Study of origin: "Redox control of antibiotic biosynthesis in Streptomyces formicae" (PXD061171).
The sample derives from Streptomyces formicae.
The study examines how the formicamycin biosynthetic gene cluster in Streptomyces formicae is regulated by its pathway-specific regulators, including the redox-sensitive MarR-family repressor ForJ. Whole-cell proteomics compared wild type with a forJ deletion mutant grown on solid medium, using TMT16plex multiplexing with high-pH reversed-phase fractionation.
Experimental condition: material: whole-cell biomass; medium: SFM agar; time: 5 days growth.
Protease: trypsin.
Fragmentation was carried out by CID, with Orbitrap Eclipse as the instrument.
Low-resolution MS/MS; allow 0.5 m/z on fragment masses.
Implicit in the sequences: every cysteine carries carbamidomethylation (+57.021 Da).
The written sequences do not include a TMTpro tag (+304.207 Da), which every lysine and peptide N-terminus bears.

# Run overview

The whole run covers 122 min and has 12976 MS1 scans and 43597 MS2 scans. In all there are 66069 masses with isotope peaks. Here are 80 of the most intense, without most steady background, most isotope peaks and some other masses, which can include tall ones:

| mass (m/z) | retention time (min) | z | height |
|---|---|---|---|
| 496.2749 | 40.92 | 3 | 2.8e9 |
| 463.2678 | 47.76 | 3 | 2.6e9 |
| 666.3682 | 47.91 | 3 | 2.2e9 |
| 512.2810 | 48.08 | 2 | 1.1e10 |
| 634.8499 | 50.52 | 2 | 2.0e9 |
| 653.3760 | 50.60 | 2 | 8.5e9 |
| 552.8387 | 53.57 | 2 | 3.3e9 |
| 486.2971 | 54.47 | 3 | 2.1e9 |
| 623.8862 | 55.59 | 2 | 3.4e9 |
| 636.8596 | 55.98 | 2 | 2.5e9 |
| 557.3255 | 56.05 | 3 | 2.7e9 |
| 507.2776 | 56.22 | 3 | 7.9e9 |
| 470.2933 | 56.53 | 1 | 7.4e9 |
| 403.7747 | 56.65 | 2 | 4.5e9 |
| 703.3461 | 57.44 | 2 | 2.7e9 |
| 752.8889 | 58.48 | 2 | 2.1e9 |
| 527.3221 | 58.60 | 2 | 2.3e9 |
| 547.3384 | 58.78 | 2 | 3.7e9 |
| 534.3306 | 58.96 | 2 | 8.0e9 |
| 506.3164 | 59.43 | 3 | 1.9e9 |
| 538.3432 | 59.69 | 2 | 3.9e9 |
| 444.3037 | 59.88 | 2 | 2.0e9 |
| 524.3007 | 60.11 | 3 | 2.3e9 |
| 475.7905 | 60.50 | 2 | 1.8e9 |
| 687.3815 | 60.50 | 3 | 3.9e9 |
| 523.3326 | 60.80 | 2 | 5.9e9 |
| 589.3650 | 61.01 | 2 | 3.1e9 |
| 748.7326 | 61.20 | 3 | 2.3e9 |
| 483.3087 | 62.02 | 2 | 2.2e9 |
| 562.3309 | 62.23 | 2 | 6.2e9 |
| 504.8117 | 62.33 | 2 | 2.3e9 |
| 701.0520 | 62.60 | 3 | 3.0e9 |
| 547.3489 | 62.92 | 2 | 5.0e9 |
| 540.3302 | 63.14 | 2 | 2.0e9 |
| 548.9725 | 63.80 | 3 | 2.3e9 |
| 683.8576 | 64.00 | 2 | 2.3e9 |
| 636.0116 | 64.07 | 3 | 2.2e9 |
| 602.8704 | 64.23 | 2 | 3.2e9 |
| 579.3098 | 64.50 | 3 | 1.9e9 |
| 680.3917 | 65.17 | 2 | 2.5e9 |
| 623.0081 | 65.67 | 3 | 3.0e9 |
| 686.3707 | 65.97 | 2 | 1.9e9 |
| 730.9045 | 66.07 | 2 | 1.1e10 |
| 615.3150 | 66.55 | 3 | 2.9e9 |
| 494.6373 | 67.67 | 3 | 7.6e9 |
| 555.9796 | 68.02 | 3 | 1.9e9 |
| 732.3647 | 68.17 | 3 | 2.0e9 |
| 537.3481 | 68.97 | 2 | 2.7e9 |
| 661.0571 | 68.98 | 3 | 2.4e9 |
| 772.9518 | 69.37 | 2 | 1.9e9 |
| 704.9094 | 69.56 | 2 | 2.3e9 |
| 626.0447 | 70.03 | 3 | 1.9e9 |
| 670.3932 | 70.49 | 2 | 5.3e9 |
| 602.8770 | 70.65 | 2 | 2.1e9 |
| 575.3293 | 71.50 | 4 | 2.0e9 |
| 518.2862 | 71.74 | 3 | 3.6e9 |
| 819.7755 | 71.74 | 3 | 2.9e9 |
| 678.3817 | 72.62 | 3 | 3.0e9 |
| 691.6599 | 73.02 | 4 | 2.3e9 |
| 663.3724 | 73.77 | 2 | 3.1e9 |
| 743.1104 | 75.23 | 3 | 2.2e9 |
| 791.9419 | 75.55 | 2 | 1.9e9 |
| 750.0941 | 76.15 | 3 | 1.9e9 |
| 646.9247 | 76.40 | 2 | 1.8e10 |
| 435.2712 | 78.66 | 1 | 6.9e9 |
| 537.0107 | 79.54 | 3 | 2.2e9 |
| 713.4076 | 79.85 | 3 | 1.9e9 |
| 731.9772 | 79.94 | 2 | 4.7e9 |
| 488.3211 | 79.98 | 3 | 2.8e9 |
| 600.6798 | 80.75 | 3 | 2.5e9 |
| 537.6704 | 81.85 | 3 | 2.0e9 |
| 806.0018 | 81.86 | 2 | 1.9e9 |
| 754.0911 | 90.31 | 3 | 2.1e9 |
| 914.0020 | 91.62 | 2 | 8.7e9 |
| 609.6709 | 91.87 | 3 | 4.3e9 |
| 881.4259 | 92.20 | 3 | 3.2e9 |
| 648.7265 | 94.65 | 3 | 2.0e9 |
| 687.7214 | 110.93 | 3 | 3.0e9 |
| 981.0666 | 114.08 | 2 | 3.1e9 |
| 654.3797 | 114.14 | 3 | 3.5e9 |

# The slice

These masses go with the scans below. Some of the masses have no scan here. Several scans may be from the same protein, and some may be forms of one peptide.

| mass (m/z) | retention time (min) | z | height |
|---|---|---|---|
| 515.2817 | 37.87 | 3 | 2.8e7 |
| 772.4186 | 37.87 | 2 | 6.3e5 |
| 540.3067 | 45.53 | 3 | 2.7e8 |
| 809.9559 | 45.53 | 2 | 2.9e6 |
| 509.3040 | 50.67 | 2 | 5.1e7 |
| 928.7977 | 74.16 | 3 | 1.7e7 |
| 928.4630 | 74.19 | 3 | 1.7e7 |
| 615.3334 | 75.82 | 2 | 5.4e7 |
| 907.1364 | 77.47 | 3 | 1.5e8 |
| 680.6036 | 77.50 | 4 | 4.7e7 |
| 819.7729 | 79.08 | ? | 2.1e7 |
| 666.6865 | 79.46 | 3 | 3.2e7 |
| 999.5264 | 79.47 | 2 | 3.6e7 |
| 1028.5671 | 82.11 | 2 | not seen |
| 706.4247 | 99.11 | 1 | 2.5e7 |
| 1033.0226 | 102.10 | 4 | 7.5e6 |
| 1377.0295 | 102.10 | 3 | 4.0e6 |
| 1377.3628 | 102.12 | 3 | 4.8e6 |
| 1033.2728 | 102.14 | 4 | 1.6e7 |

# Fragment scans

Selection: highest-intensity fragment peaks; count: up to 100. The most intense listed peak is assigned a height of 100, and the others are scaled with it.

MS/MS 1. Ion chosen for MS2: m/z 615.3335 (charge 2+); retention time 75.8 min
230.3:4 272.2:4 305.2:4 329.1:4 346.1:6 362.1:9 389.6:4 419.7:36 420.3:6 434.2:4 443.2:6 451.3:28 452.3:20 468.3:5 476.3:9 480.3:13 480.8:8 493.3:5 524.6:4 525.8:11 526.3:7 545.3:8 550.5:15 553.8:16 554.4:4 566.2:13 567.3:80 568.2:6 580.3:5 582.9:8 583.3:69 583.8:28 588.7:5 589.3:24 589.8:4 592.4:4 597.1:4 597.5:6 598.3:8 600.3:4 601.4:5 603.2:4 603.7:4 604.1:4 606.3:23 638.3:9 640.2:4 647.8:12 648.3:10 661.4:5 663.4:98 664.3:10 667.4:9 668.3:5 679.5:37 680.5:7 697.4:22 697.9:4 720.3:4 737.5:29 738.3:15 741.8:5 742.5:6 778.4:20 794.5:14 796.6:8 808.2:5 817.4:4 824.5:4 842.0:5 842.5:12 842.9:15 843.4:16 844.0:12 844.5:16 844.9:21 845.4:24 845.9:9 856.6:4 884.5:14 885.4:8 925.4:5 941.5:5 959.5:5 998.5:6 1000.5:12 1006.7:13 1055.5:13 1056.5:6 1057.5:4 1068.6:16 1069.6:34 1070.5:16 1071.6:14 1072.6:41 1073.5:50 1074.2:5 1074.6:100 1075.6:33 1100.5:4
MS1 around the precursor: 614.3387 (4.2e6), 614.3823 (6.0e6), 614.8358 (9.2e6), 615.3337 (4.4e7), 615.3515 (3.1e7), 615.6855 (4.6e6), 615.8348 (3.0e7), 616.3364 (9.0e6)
Annotation:
ion	m/z
y4	346.1
y5	493.3
y6	592.4
y7	663.4
y8	778.4
b1	452.3
b2	567.3
b3	638.3
b4	737.5
b5	884.5
b6	941.5
b7	998.5
b8	1055.5
y3-NH3	272.2
y4-NH3	329.1
precursor-H2O++	606.3
b2 isotope	568.2
y7 isotope	664.3
b4 isotope	738.3
b5 isotope	885.4
b8 isotope	1056.5
Hits: {"FDAVFGGGR": "99%"}

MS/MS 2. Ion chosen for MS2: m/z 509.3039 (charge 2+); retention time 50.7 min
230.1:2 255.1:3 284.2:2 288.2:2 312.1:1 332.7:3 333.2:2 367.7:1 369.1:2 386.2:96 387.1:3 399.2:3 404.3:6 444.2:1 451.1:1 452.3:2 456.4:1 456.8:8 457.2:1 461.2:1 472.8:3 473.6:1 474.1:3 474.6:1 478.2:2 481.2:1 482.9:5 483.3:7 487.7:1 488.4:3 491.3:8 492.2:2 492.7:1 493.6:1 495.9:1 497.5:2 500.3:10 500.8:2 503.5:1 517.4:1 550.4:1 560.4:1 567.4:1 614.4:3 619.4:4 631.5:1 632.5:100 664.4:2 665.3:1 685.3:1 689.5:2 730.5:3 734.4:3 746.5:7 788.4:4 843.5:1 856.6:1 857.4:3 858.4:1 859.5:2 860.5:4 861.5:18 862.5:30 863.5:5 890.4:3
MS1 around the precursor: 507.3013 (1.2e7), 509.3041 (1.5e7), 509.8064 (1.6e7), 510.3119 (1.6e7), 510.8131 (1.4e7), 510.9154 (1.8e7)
Annotation:
ion	m/z
y4	386.2
b1	404.3
b3	632.5
b4	689.5
b5	746.5
y2-NH3	255.1
y5-H2O	483.3
precursor-H2O++	500.3
y4 isotope	387.1
Hits: {"VLDGGPR": "99%"}

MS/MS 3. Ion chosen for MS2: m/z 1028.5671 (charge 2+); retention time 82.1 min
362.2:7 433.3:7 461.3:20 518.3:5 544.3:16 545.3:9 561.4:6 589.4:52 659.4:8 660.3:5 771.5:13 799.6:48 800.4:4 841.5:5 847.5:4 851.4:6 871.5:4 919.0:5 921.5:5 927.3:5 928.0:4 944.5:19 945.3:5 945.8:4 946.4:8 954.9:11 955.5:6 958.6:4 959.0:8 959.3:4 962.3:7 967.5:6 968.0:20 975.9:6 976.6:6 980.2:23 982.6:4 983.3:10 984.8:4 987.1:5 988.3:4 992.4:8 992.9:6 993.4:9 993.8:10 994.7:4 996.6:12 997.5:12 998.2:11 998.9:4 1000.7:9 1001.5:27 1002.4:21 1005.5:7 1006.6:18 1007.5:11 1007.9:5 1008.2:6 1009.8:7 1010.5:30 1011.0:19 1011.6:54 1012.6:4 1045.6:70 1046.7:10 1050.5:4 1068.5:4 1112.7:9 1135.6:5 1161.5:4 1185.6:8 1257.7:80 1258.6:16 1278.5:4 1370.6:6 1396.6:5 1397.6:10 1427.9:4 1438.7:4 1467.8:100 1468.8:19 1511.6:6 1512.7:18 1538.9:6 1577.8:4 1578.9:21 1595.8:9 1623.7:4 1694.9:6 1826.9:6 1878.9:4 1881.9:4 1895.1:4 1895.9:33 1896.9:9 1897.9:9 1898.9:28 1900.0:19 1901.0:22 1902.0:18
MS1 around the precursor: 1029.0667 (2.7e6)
Annotation:
ion	m/z
y4	518.3
y7	847.5
y8	944.5
y9	1045.6
y11	1257.7
y13	1467.8
y14	1595.8
y15	1694.9
b1	362.2
b2	461.3
b3	589.4
b5	799.6
b7	1011.6
b8	1112.7
b12	1538.9
b15	1881.9
y14-H2O	1577.8
y14-NH3	1578.9
a2	433.3
a3	561.4
a5	771.5
b5 isotope	800.4
y8 isotope	945.3
b7 isotope	1012.6
y9 isotope	1046.7
y11 isotope	1258.6
y13 isotope	1468.8
Hits: {"GVQPLPDTPSLEELTR": "99%"}

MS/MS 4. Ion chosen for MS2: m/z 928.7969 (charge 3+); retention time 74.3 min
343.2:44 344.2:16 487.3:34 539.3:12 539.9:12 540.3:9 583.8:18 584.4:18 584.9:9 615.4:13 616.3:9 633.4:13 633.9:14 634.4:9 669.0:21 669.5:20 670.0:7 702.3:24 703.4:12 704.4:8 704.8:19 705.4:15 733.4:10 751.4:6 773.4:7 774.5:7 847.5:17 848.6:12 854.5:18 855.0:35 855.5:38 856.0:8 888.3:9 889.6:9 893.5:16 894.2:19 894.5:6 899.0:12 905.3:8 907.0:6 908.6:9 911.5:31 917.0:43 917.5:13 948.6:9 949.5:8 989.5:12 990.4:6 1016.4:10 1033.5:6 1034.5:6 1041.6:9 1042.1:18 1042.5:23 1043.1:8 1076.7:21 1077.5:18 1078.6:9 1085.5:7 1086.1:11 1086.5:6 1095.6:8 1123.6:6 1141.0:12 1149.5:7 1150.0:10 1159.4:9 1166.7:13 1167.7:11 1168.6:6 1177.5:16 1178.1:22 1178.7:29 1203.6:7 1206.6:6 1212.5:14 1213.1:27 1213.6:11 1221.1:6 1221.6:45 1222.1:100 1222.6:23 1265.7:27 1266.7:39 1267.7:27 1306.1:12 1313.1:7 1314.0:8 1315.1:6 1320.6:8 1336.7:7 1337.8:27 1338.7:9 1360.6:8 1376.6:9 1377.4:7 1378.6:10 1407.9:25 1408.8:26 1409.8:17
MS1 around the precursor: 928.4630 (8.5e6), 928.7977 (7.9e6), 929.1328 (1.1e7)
Annotation:
ion	m/z
y3	343.2
y5	487.3
y6	615.4
y7	702.3
y8	773.4
y9	888.3
y10	989.5
y13	1320.6
b6	847.5
b7	948.6
b8	1095.6
b9	1166.7
b10	1265.7
b11	1336.7
b12	1407.9
b15++	855.0
b19++	1042.1
b20++	1085.5
b22++	1178.1
b23++	1221.6
y14-NH3	1360.6
y16-H2O++	751.4
b16-H2O++	889.6
y11 or b20-H2O++	1076.7
y7 isotope	703.4
b6 isotope	848.6
y10 isotope	990.4
b9 isotope	1167.7
b12 isotope	1408.8
Hits: {"SIDAGVTFAVAAGN(+0.98)ESTDASQGSPAR": "50%", "SIDAGVTFAVAAGNESTDASQGSPAR with an M+1 precursor": "35%"}

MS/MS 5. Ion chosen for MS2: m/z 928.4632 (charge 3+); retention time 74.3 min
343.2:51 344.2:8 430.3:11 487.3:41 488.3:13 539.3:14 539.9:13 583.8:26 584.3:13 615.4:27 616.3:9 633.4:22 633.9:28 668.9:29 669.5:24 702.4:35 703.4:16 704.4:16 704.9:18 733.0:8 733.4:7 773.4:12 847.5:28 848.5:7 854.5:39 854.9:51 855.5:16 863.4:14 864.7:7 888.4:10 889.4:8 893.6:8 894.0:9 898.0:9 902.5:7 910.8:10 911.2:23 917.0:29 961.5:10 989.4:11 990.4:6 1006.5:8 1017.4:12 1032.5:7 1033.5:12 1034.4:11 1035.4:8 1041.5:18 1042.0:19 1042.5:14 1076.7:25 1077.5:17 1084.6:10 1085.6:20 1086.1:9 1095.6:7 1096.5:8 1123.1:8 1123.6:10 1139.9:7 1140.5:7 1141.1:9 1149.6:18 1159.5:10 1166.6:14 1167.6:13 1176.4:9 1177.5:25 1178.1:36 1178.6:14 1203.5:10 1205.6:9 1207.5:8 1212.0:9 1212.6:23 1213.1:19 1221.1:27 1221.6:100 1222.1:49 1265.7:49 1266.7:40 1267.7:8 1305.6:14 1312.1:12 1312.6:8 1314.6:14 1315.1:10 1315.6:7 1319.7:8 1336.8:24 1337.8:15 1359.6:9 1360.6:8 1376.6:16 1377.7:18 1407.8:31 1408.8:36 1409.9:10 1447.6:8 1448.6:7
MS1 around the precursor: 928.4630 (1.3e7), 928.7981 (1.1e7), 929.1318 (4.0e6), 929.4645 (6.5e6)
Annotation:
ion	m/z
y3	343.2
y4	430.3
y5	487.3
y6	615.4
y7	702.4
y8	773.4
y9	888.4
y10	989.4
y12	1205.6
y13	1319.7
y14	1376.6
y15	1447.6
b6	847.5
b8	1095.6
b9	1166.6
b10	1265.7
b11	1336.8
b12	1407.8
b13++	733.0
b15++	854.9
b16++	898.0
b19++	1041.5
b22++	1178.1
b23++	1221.1
b25++	1305.6
y14-NH3	1359.6
b19-H2O++	1032.5
y5 isotope	488.3
y6 isotope	616.3
y7 isotope	703.4
b6 isotope	848.5
y10 isotope	990.4
b9 isotope	1167.6
b10 isotope	1266.7
b11 isotope	1337.8
y14-NH3 isotope	1360.6
y15 isotope	1448.6
Hits: {"SIDAGVTFAVAAGNESTDASQGSPAR": "99%"}

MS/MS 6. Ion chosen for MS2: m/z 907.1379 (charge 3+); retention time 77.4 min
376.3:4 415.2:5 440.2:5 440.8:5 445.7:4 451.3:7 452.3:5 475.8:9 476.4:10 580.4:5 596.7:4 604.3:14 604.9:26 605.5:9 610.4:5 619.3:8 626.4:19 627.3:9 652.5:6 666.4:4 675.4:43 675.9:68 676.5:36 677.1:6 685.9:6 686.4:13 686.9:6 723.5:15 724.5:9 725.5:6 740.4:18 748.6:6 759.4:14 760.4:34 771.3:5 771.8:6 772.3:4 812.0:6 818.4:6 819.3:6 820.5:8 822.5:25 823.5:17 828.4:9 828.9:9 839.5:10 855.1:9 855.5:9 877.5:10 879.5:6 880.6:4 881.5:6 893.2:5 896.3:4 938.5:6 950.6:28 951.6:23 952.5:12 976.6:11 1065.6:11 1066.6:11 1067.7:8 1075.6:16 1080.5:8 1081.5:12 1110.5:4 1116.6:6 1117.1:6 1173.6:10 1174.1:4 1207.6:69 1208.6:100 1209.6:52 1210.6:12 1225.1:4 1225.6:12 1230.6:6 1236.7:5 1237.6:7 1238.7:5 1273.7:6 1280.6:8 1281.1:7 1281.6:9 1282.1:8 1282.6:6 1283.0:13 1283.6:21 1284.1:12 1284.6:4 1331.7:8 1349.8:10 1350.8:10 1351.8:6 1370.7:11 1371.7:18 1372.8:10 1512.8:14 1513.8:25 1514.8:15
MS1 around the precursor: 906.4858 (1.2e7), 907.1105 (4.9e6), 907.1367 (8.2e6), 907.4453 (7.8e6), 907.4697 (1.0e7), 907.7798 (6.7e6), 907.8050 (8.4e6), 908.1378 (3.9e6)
Annotation:
ion	m/z
y3	376.3
y5	626.4
y9	1110.5
y10	1207.6
y10++	604.3
y11	1370.7
y11++	685.9
b3	652.5
b4	723.5
b5	822.5
b6	879.5
b8	1065.6
b10	1236.7
b11	1349.8
b11++	675.4
b12	1512.8
b11-H2O	1331.7
y8++ or b7++	475.8
y8 or b7	950.6
y5 isotope	627.3
b5 isotope	823.5
b6 isotope	880.6
b11 isotope	1350.8
Hits: {"FVTAVGADGNLYPCPQVHLNSR": "99%"}

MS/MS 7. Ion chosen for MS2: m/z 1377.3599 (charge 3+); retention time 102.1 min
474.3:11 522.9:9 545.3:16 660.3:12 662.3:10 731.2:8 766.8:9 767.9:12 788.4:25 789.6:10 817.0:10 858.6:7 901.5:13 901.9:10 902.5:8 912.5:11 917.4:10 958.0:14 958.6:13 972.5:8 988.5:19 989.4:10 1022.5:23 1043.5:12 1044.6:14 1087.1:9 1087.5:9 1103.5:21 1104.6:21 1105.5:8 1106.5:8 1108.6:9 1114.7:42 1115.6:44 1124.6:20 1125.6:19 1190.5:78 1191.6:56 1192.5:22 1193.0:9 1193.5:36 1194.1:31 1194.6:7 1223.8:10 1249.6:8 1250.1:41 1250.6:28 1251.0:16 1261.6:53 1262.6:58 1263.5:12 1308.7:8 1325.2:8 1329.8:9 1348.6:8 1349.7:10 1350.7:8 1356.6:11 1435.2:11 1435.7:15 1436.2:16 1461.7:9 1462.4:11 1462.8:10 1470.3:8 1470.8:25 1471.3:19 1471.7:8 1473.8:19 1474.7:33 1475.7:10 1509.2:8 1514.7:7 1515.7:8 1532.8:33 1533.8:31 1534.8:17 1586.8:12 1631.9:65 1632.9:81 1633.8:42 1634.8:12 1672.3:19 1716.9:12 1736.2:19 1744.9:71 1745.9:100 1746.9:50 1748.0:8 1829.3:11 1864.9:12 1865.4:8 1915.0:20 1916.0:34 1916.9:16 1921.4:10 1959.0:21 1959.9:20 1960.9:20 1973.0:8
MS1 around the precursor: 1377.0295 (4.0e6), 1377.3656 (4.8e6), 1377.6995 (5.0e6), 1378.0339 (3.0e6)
Annotation:
ion	m/z
y4	474.3
y5	545.3
y6	660.3
y8	788.4
y9	917.4
y10	988.5
y11	1103.5
y12	1190.5
y13	1261.6
y15	1473.8
y16	1586.8
y20	1959.0
y21++	1044.6
y23++	1108.6
y25++	1193.5
y26++	1250.1
y31++	1509.2
b4	662.3
b7	972.5
b8	1043.5
b9	1114.7
b11	1348.6
b12	1461.7
b13	1532.8
b14	1631.9
b15	1744.9
b17	1915.0
b27++	1435.7
b28++	1470.8
b34++	1736.2
b36++	1829.3
b37++	1864.9
y14-H2O	1356.6
b13-NH3	1515.7
a15	1716.9
y8 isotope	789.6
y10 isotope	989.4
y12 isotope	1191.6
b13 isotope	1533.8
b14 isotope	1632.9
y20 isotope	1959.9
Hits: {"ADGNPVNAASM(+15.99)LAVLGLGAQ(+0.98)GGEEIVLASDAEGADAALDR": "50%", "ADGNPVN(+0.98)AASM(+15.99)LAVLGLGAQGGEEIVLASDAEGADAALDR": "30%"}

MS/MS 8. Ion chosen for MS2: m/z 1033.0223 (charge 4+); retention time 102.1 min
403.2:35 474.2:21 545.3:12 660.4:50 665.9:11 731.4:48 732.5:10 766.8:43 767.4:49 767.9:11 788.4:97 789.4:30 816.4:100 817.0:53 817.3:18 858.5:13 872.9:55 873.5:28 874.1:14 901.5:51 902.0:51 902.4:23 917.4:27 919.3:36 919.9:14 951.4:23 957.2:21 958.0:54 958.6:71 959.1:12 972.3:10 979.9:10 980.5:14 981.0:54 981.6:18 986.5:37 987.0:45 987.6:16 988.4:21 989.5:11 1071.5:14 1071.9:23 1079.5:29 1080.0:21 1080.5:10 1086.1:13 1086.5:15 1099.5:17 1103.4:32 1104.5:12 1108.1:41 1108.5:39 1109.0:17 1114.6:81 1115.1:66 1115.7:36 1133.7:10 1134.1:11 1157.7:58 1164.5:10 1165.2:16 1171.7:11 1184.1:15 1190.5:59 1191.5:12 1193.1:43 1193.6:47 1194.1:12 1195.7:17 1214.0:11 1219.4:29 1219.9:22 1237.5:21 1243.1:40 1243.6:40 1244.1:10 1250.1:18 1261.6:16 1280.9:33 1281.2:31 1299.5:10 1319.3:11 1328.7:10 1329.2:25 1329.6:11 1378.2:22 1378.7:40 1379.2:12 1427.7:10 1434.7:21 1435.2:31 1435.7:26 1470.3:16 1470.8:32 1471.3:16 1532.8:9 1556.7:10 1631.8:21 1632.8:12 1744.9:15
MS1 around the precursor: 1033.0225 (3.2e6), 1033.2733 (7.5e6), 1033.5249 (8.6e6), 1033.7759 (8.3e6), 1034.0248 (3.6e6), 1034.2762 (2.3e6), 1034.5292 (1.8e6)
Annotation:
ion	m/z
y3	403.2
y4	474.2
y5	545.3
y6	660.4
y7	731.4
y8	788.4
y9	917.4
y10	988.4
y11	1103.4
y12	1190.5
y13	1261.6
y20++	979.9
y22++	1079.5
y23++	1108.1
y24++	1164.5
y25++	1193.6
b6	858.5
b13	1532.8
b14	1631.8
b15	1744.9
b20++	1086.1
b25++	1329.2
b26++	1378.7
b27++	1435.2
b28++	1470.3
b22-H2O++	1134.1
b9 or b21++	1114.6
y7 isotope	732.5
y8 isotope	789.4
y10 isotope	989.5
y11 isotope	1104.5
y12 isotope	1191.5
b14 isotope	1632.8
Hits: {"ADGNPVNAASM(+15.99)LAVLGLGAQGGEEIVLASDAEGADAALDR": "99%"}

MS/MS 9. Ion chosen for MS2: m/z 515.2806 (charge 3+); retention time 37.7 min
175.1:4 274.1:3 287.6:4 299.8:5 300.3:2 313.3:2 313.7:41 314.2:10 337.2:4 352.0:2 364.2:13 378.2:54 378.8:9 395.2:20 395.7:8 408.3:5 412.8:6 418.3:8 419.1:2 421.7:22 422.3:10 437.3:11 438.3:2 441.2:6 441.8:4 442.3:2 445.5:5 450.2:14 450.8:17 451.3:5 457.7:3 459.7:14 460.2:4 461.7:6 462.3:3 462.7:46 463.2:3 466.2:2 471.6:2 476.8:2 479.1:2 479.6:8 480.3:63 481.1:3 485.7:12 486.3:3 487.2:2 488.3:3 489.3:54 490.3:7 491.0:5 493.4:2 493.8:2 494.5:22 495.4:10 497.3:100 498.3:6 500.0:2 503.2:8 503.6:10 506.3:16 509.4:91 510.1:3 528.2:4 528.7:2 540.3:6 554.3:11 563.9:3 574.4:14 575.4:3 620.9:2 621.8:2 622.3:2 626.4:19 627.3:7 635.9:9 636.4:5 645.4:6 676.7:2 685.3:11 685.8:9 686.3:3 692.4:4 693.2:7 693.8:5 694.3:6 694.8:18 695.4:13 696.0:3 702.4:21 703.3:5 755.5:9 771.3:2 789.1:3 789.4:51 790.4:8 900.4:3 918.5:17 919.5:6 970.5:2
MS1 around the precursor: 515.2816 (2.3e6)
Annotation:
ion	m/z
y1	175.1
y2	274.1
y3	437.3
y4	574.4
y5	645.4
y6	702.4
y7	789.4
y7++	395.2
y8	918.5
y8++	459.7
y10++	563.9
b1	418.3
b2	489.3
b3	626.4
b3++	313.7
b4	755.5
b4++	378.2
b5++	421.7
b6++	450.2
b7	970.5
b7++	485.7
b8++	554.3
b9++	635.9
b10++	685.8
precursor-H2O+++	509.4
y3 isotope	438.3
b2 isotope	490.3
y4 isotope	575.4
b3 isotope	627.3
y6 isotope	703.3
y7 isotope	790.4
y8 isotope	919.5
Hits: {"IAHESGAHYVR": "99%"}

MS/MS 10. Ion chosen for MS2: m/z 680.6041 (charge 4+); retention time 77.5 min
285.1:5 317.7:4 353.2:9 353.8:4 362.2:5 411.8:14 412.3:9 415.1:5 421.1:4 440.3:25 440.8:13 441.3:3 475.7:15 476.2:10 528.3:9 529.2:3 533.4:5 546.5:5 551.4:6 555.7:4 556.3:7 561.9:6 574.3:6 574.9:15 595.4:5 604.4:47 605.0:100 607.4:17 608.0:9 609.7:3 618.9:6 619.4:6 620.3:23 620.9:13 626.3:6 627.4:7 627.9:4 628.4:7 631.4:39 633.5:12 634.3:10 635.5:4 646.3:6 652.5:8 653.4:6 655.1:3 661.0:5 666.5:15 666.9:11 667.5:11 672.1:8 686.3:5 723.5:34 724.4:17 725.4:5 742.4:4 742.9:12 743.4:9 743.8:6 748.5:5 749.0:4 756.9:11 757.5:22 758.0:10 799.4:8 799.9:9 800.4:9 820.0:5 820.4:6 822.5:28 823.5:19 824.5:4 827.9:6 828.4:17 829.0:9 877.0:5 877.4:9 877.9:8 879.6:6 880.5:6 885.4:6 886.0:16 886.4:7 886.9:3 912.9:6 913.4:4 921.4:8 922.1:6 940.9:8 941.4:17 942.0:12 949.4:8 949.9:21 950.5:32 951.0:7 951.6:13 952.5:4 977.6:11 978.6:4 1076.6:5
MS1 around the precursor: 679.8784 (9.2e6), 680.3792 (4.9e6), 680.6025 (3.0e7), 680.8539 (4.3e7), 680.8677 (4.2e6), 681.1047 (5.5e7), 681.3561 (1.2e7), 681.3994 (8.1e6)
The same neutral mass as scan 6, at another charge and at about the same time. Recurring here: that scan's b3, b4, b5, b6, y5 and y10++.
Annotation:
ion	m/z
y5	626.3
y10++	604.4
y12++	742.9
y13++	799.9
y17++	949.9
y17+++	633.5
b2	551.4
b3	652.5
b4	723.5
b5	822.5
b6	879.6
y8++ or b7++	475.7
b11-H2O++ or y18+++	666.5
b12++ or y21+++	756.9
y8 or b7	950.5
b4 isotope	724.4
b5 isotope	823.5
Hits: {"FVTAVGADGNLYPCPQVHLNSR": "99%"}

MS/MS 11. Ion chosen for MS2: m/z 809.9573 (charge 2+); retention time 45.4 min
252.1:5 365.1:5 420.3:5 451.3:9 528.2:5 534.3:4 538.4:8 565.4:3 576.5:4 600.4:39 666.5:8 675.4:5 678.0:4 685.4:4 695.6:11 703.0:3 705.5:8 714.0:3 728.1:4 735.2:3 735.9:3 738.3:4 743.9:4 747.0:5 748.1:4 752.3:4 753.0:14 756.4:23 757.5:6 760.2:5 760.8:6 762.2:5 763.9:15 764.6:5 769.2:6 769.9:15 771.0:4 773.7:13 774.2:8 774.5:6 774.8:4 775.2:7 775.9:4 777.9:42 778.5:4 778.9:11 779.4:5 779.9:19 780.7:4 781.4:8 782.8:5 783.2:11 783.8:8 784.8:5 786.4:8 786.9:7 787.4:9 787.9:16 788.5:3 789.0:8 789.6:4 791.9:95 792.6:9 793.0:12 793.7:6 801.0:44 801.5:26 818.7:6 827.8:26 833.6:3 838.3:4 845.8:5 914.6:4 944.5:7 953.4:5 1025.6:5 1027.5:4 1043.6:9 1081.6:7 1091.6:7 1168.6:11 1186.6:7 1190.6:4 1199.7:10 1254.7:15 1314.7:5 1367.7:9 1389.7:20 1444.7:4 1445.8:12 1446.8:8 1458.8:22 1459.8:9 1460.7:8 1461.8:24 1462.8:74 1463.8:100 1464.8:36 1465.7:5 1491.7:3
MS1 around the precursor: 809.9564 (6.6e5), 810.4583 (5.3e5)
Annotation:
ion	m/z
y1	451.3
y2	538.4
y3	685.4
y4	786.4
y5	914.6
y6	1043.6
y7	1199.7
y7++	600.4
b1	420.3
b2	576.5
b3	705.5
b4	833.6
b6	1081.6
b7	1168.6
y6-H2O	1025.6
precursor-H2O++	801.0
Hits: {"DREQTFSK": "90%"}

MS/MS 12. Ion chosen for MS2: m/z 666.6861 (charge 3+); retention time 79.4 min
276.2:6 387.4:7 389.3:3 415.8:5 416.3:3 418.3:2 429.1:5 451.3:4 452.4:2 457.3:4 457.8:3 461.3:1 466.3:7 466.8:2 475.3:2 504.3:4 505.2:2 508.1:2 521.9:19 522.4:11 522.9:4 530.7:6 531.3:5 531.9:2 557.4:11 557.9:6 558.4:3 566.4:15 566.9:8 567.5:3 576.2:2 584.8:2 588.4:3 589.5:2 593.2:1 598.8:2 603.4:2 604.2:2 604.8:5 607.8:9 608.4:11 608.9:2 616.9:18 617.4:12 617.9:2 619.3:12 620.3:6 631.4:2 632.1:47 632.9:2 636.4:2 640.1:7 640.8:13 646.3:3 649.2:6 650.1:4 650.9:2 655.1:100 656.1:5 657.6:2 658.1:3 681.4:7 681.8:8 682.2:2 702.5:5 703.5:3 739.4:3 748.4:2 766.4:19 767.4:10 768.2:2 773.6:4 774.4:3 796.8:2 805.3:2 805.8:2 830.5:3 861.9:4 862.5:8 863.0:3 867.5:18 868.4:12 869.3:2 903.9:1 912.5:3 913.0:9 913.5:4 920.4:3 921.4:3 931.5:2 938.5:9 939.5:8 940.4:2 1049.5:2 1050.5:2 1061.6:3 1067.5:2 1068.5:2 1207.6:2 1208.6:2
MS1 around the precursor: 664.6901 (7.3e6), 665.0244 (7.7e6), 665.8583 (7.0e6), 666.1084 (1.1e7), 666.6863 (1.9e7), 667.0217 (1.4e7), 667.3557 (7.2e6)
Annotation:
ion	m/z
y2	276.2
y3	389.3
y4	504.3
y5	619.3
y6	766.4
y7	867.5
y8	938.5
y9	1067.5
b1	418.3
b2	475.3
b3	588.4
b4	702.5
b5	773.6
b6	830.5
b7	931.5
b9++	566.4
b10++	616.9
b8-H2O++	521.9
b9-H2O++	557.4
b10-H2O++	607.8
y5 isotope	620.3
y6 isotope	767.4
y7 isotope	868.4
Hits: {"IGLNAGTEATFDDITR": "99%"}

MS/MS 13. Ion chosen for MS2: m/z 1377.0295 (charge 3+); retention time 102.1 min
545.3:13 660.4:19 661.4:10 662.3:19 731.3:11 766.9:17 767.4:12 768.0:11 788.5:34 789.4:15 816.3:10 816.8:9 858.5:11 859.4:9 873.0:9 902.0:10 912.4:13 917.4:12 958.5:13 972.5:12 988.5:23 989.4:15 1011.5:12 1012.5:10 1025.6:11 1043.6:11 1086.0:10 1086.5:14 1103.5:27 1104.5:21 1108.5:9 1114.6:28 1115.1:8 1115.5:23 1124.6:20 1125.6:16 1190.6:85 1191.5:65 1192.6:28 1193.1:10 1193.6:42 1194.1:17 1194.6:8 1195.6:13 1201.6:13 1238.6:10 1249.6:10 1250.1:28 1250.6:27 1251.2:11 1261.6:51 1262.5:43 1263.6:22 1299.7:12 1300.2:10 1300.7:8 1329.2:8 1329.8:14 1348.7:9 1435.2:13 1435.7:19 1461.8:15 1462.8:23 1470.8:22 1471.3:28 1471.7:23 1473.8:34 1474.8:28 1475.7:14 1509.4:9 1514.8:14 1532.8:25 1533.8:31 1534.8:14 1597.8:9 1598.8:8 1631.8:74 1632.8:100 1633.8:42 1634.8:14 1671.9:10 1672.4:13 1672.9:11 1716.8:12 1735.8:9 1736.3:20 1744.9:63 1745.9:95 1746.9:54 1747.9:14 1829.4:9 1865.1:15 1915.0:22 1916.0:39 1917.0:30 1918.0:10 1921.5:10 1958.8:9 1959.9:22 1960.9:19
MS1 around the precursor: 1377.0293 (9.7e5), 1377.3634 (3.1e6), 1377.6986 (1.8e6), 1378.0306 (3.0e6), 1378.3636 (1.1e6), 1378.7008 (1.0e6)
Same neutral mass as scan 8, in a different charge state and at about the same time. Shared peaks include that scan's y7, y8, y9, y10, y11, y12, y13 and y25++.
Annotation:
ion	m/z
y5	545.3
y6	660.4
y7	731.3
y8	788.5
y9	917.4
y10	988.5
y11	1103.5
y12	1190.6
y13	1261.6
y15	1473.8
y25++	1193.6
y26++	1250.1
b4	662.3
b6	858.5
b7	972.5
b8	1043.6
b10	1201.6
b11	1348.7
b13	1532.8
b14	1631.8
b15	1744.9
b17	1915.0
b20++	1086.0
b8-H2O	1025.6
b13-H2O	1514.8
b9 or b21++	1114.6
y6 isotope	661.4
y8 isotope	789.4
y10 isotope	989.4
y11 isotope	1104.5
y12 isotope	1191.5
y13 isotope	1262.5
y15 isotope	1474.8
Hits: {"ADGNPVNAASM(+15.99)LAVLGLGAQGGEEIVLASDAEGADAALDR": "99%"}

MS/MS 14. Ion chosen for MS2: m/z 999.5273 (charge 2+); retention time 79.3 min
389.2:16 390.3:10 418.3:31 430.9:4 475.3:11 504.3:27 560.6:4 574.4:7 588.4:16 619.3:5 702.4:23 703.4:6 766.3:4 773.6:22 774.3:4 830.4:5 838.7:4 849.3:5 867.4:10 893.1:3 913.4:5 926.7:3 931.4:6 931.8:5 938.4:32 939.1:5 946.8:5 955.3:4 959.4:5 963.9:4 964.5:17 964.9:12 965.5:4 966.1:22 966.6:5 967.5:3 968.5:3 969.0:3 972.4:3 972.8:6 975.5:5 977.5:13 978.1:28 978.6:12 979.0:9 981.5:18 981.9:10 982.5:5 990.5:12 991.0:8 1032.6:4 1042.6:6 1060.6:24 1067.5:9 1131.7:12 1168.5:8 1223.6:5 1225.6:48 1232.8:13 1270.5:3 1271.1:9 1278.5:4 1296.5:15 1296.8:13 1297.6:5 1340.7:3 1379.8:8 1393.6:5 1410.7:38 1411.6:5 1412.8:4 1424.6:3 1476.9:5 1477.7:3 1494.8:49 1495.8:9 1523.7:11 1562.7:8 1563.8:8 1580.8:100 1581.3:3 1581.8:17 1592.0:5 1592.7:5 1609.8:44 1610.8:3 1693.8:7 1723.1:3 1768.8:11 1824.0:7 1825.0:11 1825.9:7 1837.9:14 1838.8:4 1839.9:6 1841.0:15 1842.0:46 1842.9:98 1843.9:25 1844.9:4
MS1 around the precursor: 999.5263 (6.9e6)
The same neutral mass as scan 12, in a different charge state and at about the same time. Shared peaks include that scan's b6, y3, y4, y5, y6, y7, y8 and y9.
Annotation:
ion	m/z
y3	389.2
y4	504.3
y5	619.3
y6	766.3
y7	867.4
y8	938.4
y9	1067.5
y10	1168.5
y11	1225.6
y12	1296.5
y13	1410.7
y14	1523.7
y15	1580.8
b1	418.3
b2	475.3
b3	588.4
b4	702.4
b5	773.6
b6	830.4
b8	1060.6
b9	1131.7
b10	1232.8
b11	1379.8
b12	1494.8
b13	1609.8
b14	1723.1
b15	1824.0
y7-H2O	849.3
y13-NH3	1393.6
y15-H2O	1562.7
b8-H2O	1042.6
b13-NH3	1592.7
a3	560.6
a8	1032.6
precursor-H2O++	990.5
b4 isotope	703.4
y13 isotope	1411.6
b12 isotope	1495.8
b13 isotope	1610.8
Hits: {"IGLNAGTEATFDDITR": "99%"}

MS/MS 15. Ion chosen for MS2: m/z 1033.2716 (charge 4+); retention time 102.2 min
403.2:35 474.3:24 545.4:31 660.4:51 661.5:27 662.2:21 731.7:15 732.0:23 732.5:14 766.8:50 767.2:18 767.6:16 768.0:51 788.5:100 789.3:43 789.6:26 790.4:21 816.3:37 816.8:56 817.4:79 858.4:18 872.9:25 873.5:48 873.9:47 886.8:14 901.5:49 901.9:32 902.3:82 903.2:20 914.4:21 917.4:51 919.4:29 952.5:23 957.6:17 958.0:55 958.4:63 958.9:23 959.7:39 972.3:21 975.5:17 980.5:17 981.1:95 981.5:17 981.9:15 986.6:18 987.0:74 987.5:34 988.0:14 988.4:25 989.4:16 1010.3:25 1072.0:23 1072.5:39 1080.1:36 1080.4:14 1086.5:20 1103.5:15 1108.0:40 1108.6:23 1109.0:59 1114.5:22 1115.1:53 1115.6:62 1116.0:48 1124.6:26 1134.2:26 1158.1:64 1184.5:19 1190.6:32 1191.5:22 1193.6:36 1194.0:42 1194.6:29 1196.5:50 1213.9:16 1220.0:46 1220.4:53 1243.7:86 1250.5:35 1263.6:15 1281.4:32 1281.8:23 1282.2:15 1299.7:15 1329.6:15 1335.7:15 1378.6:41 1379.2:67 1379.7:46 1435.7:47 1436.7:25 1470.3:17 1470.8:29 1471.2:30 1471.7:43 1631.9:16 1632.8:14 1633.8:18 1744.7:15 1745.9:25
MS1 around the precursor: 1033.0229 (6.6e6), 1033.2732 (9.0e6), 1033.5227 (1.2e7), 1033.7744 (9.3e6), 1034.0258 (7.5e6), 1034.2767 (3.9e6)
Annotation:
ion	m/z
y3	403.2
y4	474.3
y5	545.4
y6	660.4
y8	788.5
y9	917.4
y11	1103.5
y12	1190.6
y23++	1108.0
y25++	1193.6
b6	858.4
b14	1631.9
b26++	1378.6
b28++	1470.8
b22-H2O++	1134.2
b9 or b21++	1114.5
y6 isotope	661.5
y8 isotope	789.3
y12 isotope	1191.5
b14 isotope	1632.8
Hits: {"ADGNPVNAASM(+15.99)LAVLGLGAQGGEEIVLASDAEGADAALDR with an M+1 precursor": "50%", "ADGNPVNAASM(+15.99)LAVLGLGAQ(+0.98)GGEEIVLASDAEGADAALDR": "15%", "ADGNPVN(+0.98)AASM(+15.99)LAVLGLGAQGGEEIVLASDAEGADAALDR": "10%"}

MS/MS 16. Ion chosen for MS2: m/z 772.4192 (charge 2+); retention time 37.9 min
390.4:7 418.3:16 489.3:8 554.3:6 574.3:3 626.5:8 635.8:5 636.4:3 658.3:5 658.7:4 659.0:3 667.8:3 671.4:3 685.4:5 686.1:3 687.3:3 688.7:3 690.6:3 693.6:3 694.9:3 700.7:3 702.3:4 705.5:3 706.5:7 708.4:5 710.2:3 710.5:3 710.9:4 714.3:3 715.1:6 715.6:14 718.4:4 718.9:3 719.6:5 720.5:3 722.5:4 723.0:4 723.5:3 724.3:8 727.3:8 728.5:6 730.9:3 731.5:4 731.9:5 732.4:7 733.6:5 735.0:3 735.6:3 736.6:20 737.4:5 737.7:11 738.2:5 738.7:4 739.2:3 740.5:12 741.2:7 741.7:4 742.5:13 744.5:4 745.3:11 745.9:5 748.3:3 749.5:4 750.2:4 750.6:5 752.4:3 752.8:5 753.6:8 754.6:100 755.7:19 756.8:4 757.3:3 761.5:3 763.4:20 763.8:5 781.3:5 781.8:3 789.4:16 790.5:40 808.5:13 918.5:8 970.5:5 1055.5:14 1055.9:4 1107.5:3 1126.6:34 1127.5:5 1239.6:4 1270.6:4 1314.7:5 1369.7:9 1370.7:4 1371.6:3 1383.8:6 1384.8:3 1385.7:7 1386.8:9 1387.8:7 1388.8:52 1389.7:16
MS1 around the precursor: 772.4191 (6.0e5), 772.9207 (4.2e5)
The same neutral mass as scan 9, in a different charge state and at about the same time. Recurring here: scan 9's b1, b2, b3, b7, y4, y6, y7 and y8.
Annotation:
ion	m/z
y4	574.3
y6	702.3
y7	789.4
y8	918.5
y9	1055.5
y10	1126.6
b1	418.3
b2	489.3
b3	626.5
b7	970.5
b8	1107.5
b9	1270.6
b10	1369.7
a1	390.4
a4	727.3
precursor-H2O++	763.4
y10 isotope	1127.5
b10 isotope	1370.7
Hits: {"IAHESGAHYVR": "99%"}

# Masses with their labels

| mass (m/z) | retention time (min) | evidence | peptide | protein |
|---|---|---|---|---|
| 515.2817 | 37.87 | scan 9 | IAHESGAHYVR | Radical SAM domain protein (A0A291QKE9) |
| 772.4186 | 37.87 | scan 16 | IAHESGAHYVR | Radical SAM domain protein (A0A291QKE9) |
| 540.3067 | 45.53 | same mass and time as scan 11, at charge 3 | DREQTFSK | Radical SAM domain protein (A0A291QKE9) |
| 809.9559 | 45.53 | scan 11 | DREQTFSK | Radical SAM domain protein (A0A291QKE9) |
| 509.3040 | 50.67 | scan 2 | VLDGGPR | Radical SAM domain protein (A0A291QKE9) |
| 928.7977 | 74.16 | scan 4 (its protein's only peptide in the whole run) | SIDAGVTFAVAAGN(+0.98)ESTDASQGSPAR (uncertain) | Alkaline serine exoprotease A (A0A291QHZ8) (rests on one peptide) |
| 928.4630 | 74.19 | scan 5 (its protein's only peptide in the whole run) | SIDAGVTFAVAAGNESTDASQGSPAR | Alkaline serine exoprotease A (A0A291QHZ8) (rests on one peptide) |
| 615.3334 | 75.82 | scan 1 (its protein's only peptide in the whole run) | FDAVFGGGR | cysD (rests on one peptide) |
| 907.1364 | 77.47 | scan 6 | FVTAVGADGNLYPCPQVHLNSR | Radical SAM domain protein (A0A291QKE9) |
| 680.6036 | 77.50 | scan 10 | FVTAVGADGNLYPCPQVHLNSR | Radical SAM domain protein (A0A291QKE9) |
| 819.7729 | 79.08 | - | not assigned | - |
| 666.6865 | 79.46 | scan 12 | IGLNAGTEATFDDITR | Radical SAM domain protein (A0A291QKE9) |
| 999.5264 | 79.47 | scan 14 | IGLNAGTEATFDDITR | Radical SAM domain protein (A0A291QKE9) |
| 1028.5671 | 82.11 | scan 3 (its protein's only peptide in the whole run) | GVQPLPDTPSLEELTR | VWFA domain-containing protein (A0A291Q8T5) (rests on one peptide) |
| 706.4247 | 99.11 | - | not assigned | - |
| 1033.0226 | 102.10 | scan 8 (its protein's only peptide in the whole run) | ADGNPVNAASM(+15.99)LAVLGLGAQGGEEIVLASDAEGADAALDR | Phosphocarrier protein HPr (A0A291QHS7) (rests on one peptide) |
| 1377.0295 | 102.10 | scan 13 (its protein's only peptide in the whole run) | ADGNPVNAASM(+15.99)LAVLGLGAQGGEEIVLASDAEGADAALDR | Phosphocarrier protein HPr (A0A291QHS7) (rests on one peptide) |
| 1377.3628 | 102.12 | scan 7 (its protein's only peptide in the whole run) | ADGNPVNAASM(+15.99)LAVLGLGAQ(+0.98)GGEEIVLASDAEGADAALDR (only a guess) | Phosphocarrier protein HPr (A0A291QHS7), if the peptide is right (rests on one peptide) |
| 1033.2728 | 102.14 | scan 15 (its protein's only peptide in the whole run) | ADGNPVNAASM(+15.99)LAVLGLGAQGGEEIVLASDAEGADAALDR with an M+1 precursor (uncertain) | Phosphocarrier protein HPr (A0A291QHS7), if the peptide is right (rests on one peptide) |

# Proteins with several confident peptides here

- Scans 2, 6, 9, 10, 11, 12, 14 and 16: 5 peptides of Radical SAM domain protein (KY5_6968c, A0A291QKE9). These scans cover residues 166-189, 228-238, 304-325 and 339-345 of its 401 residues.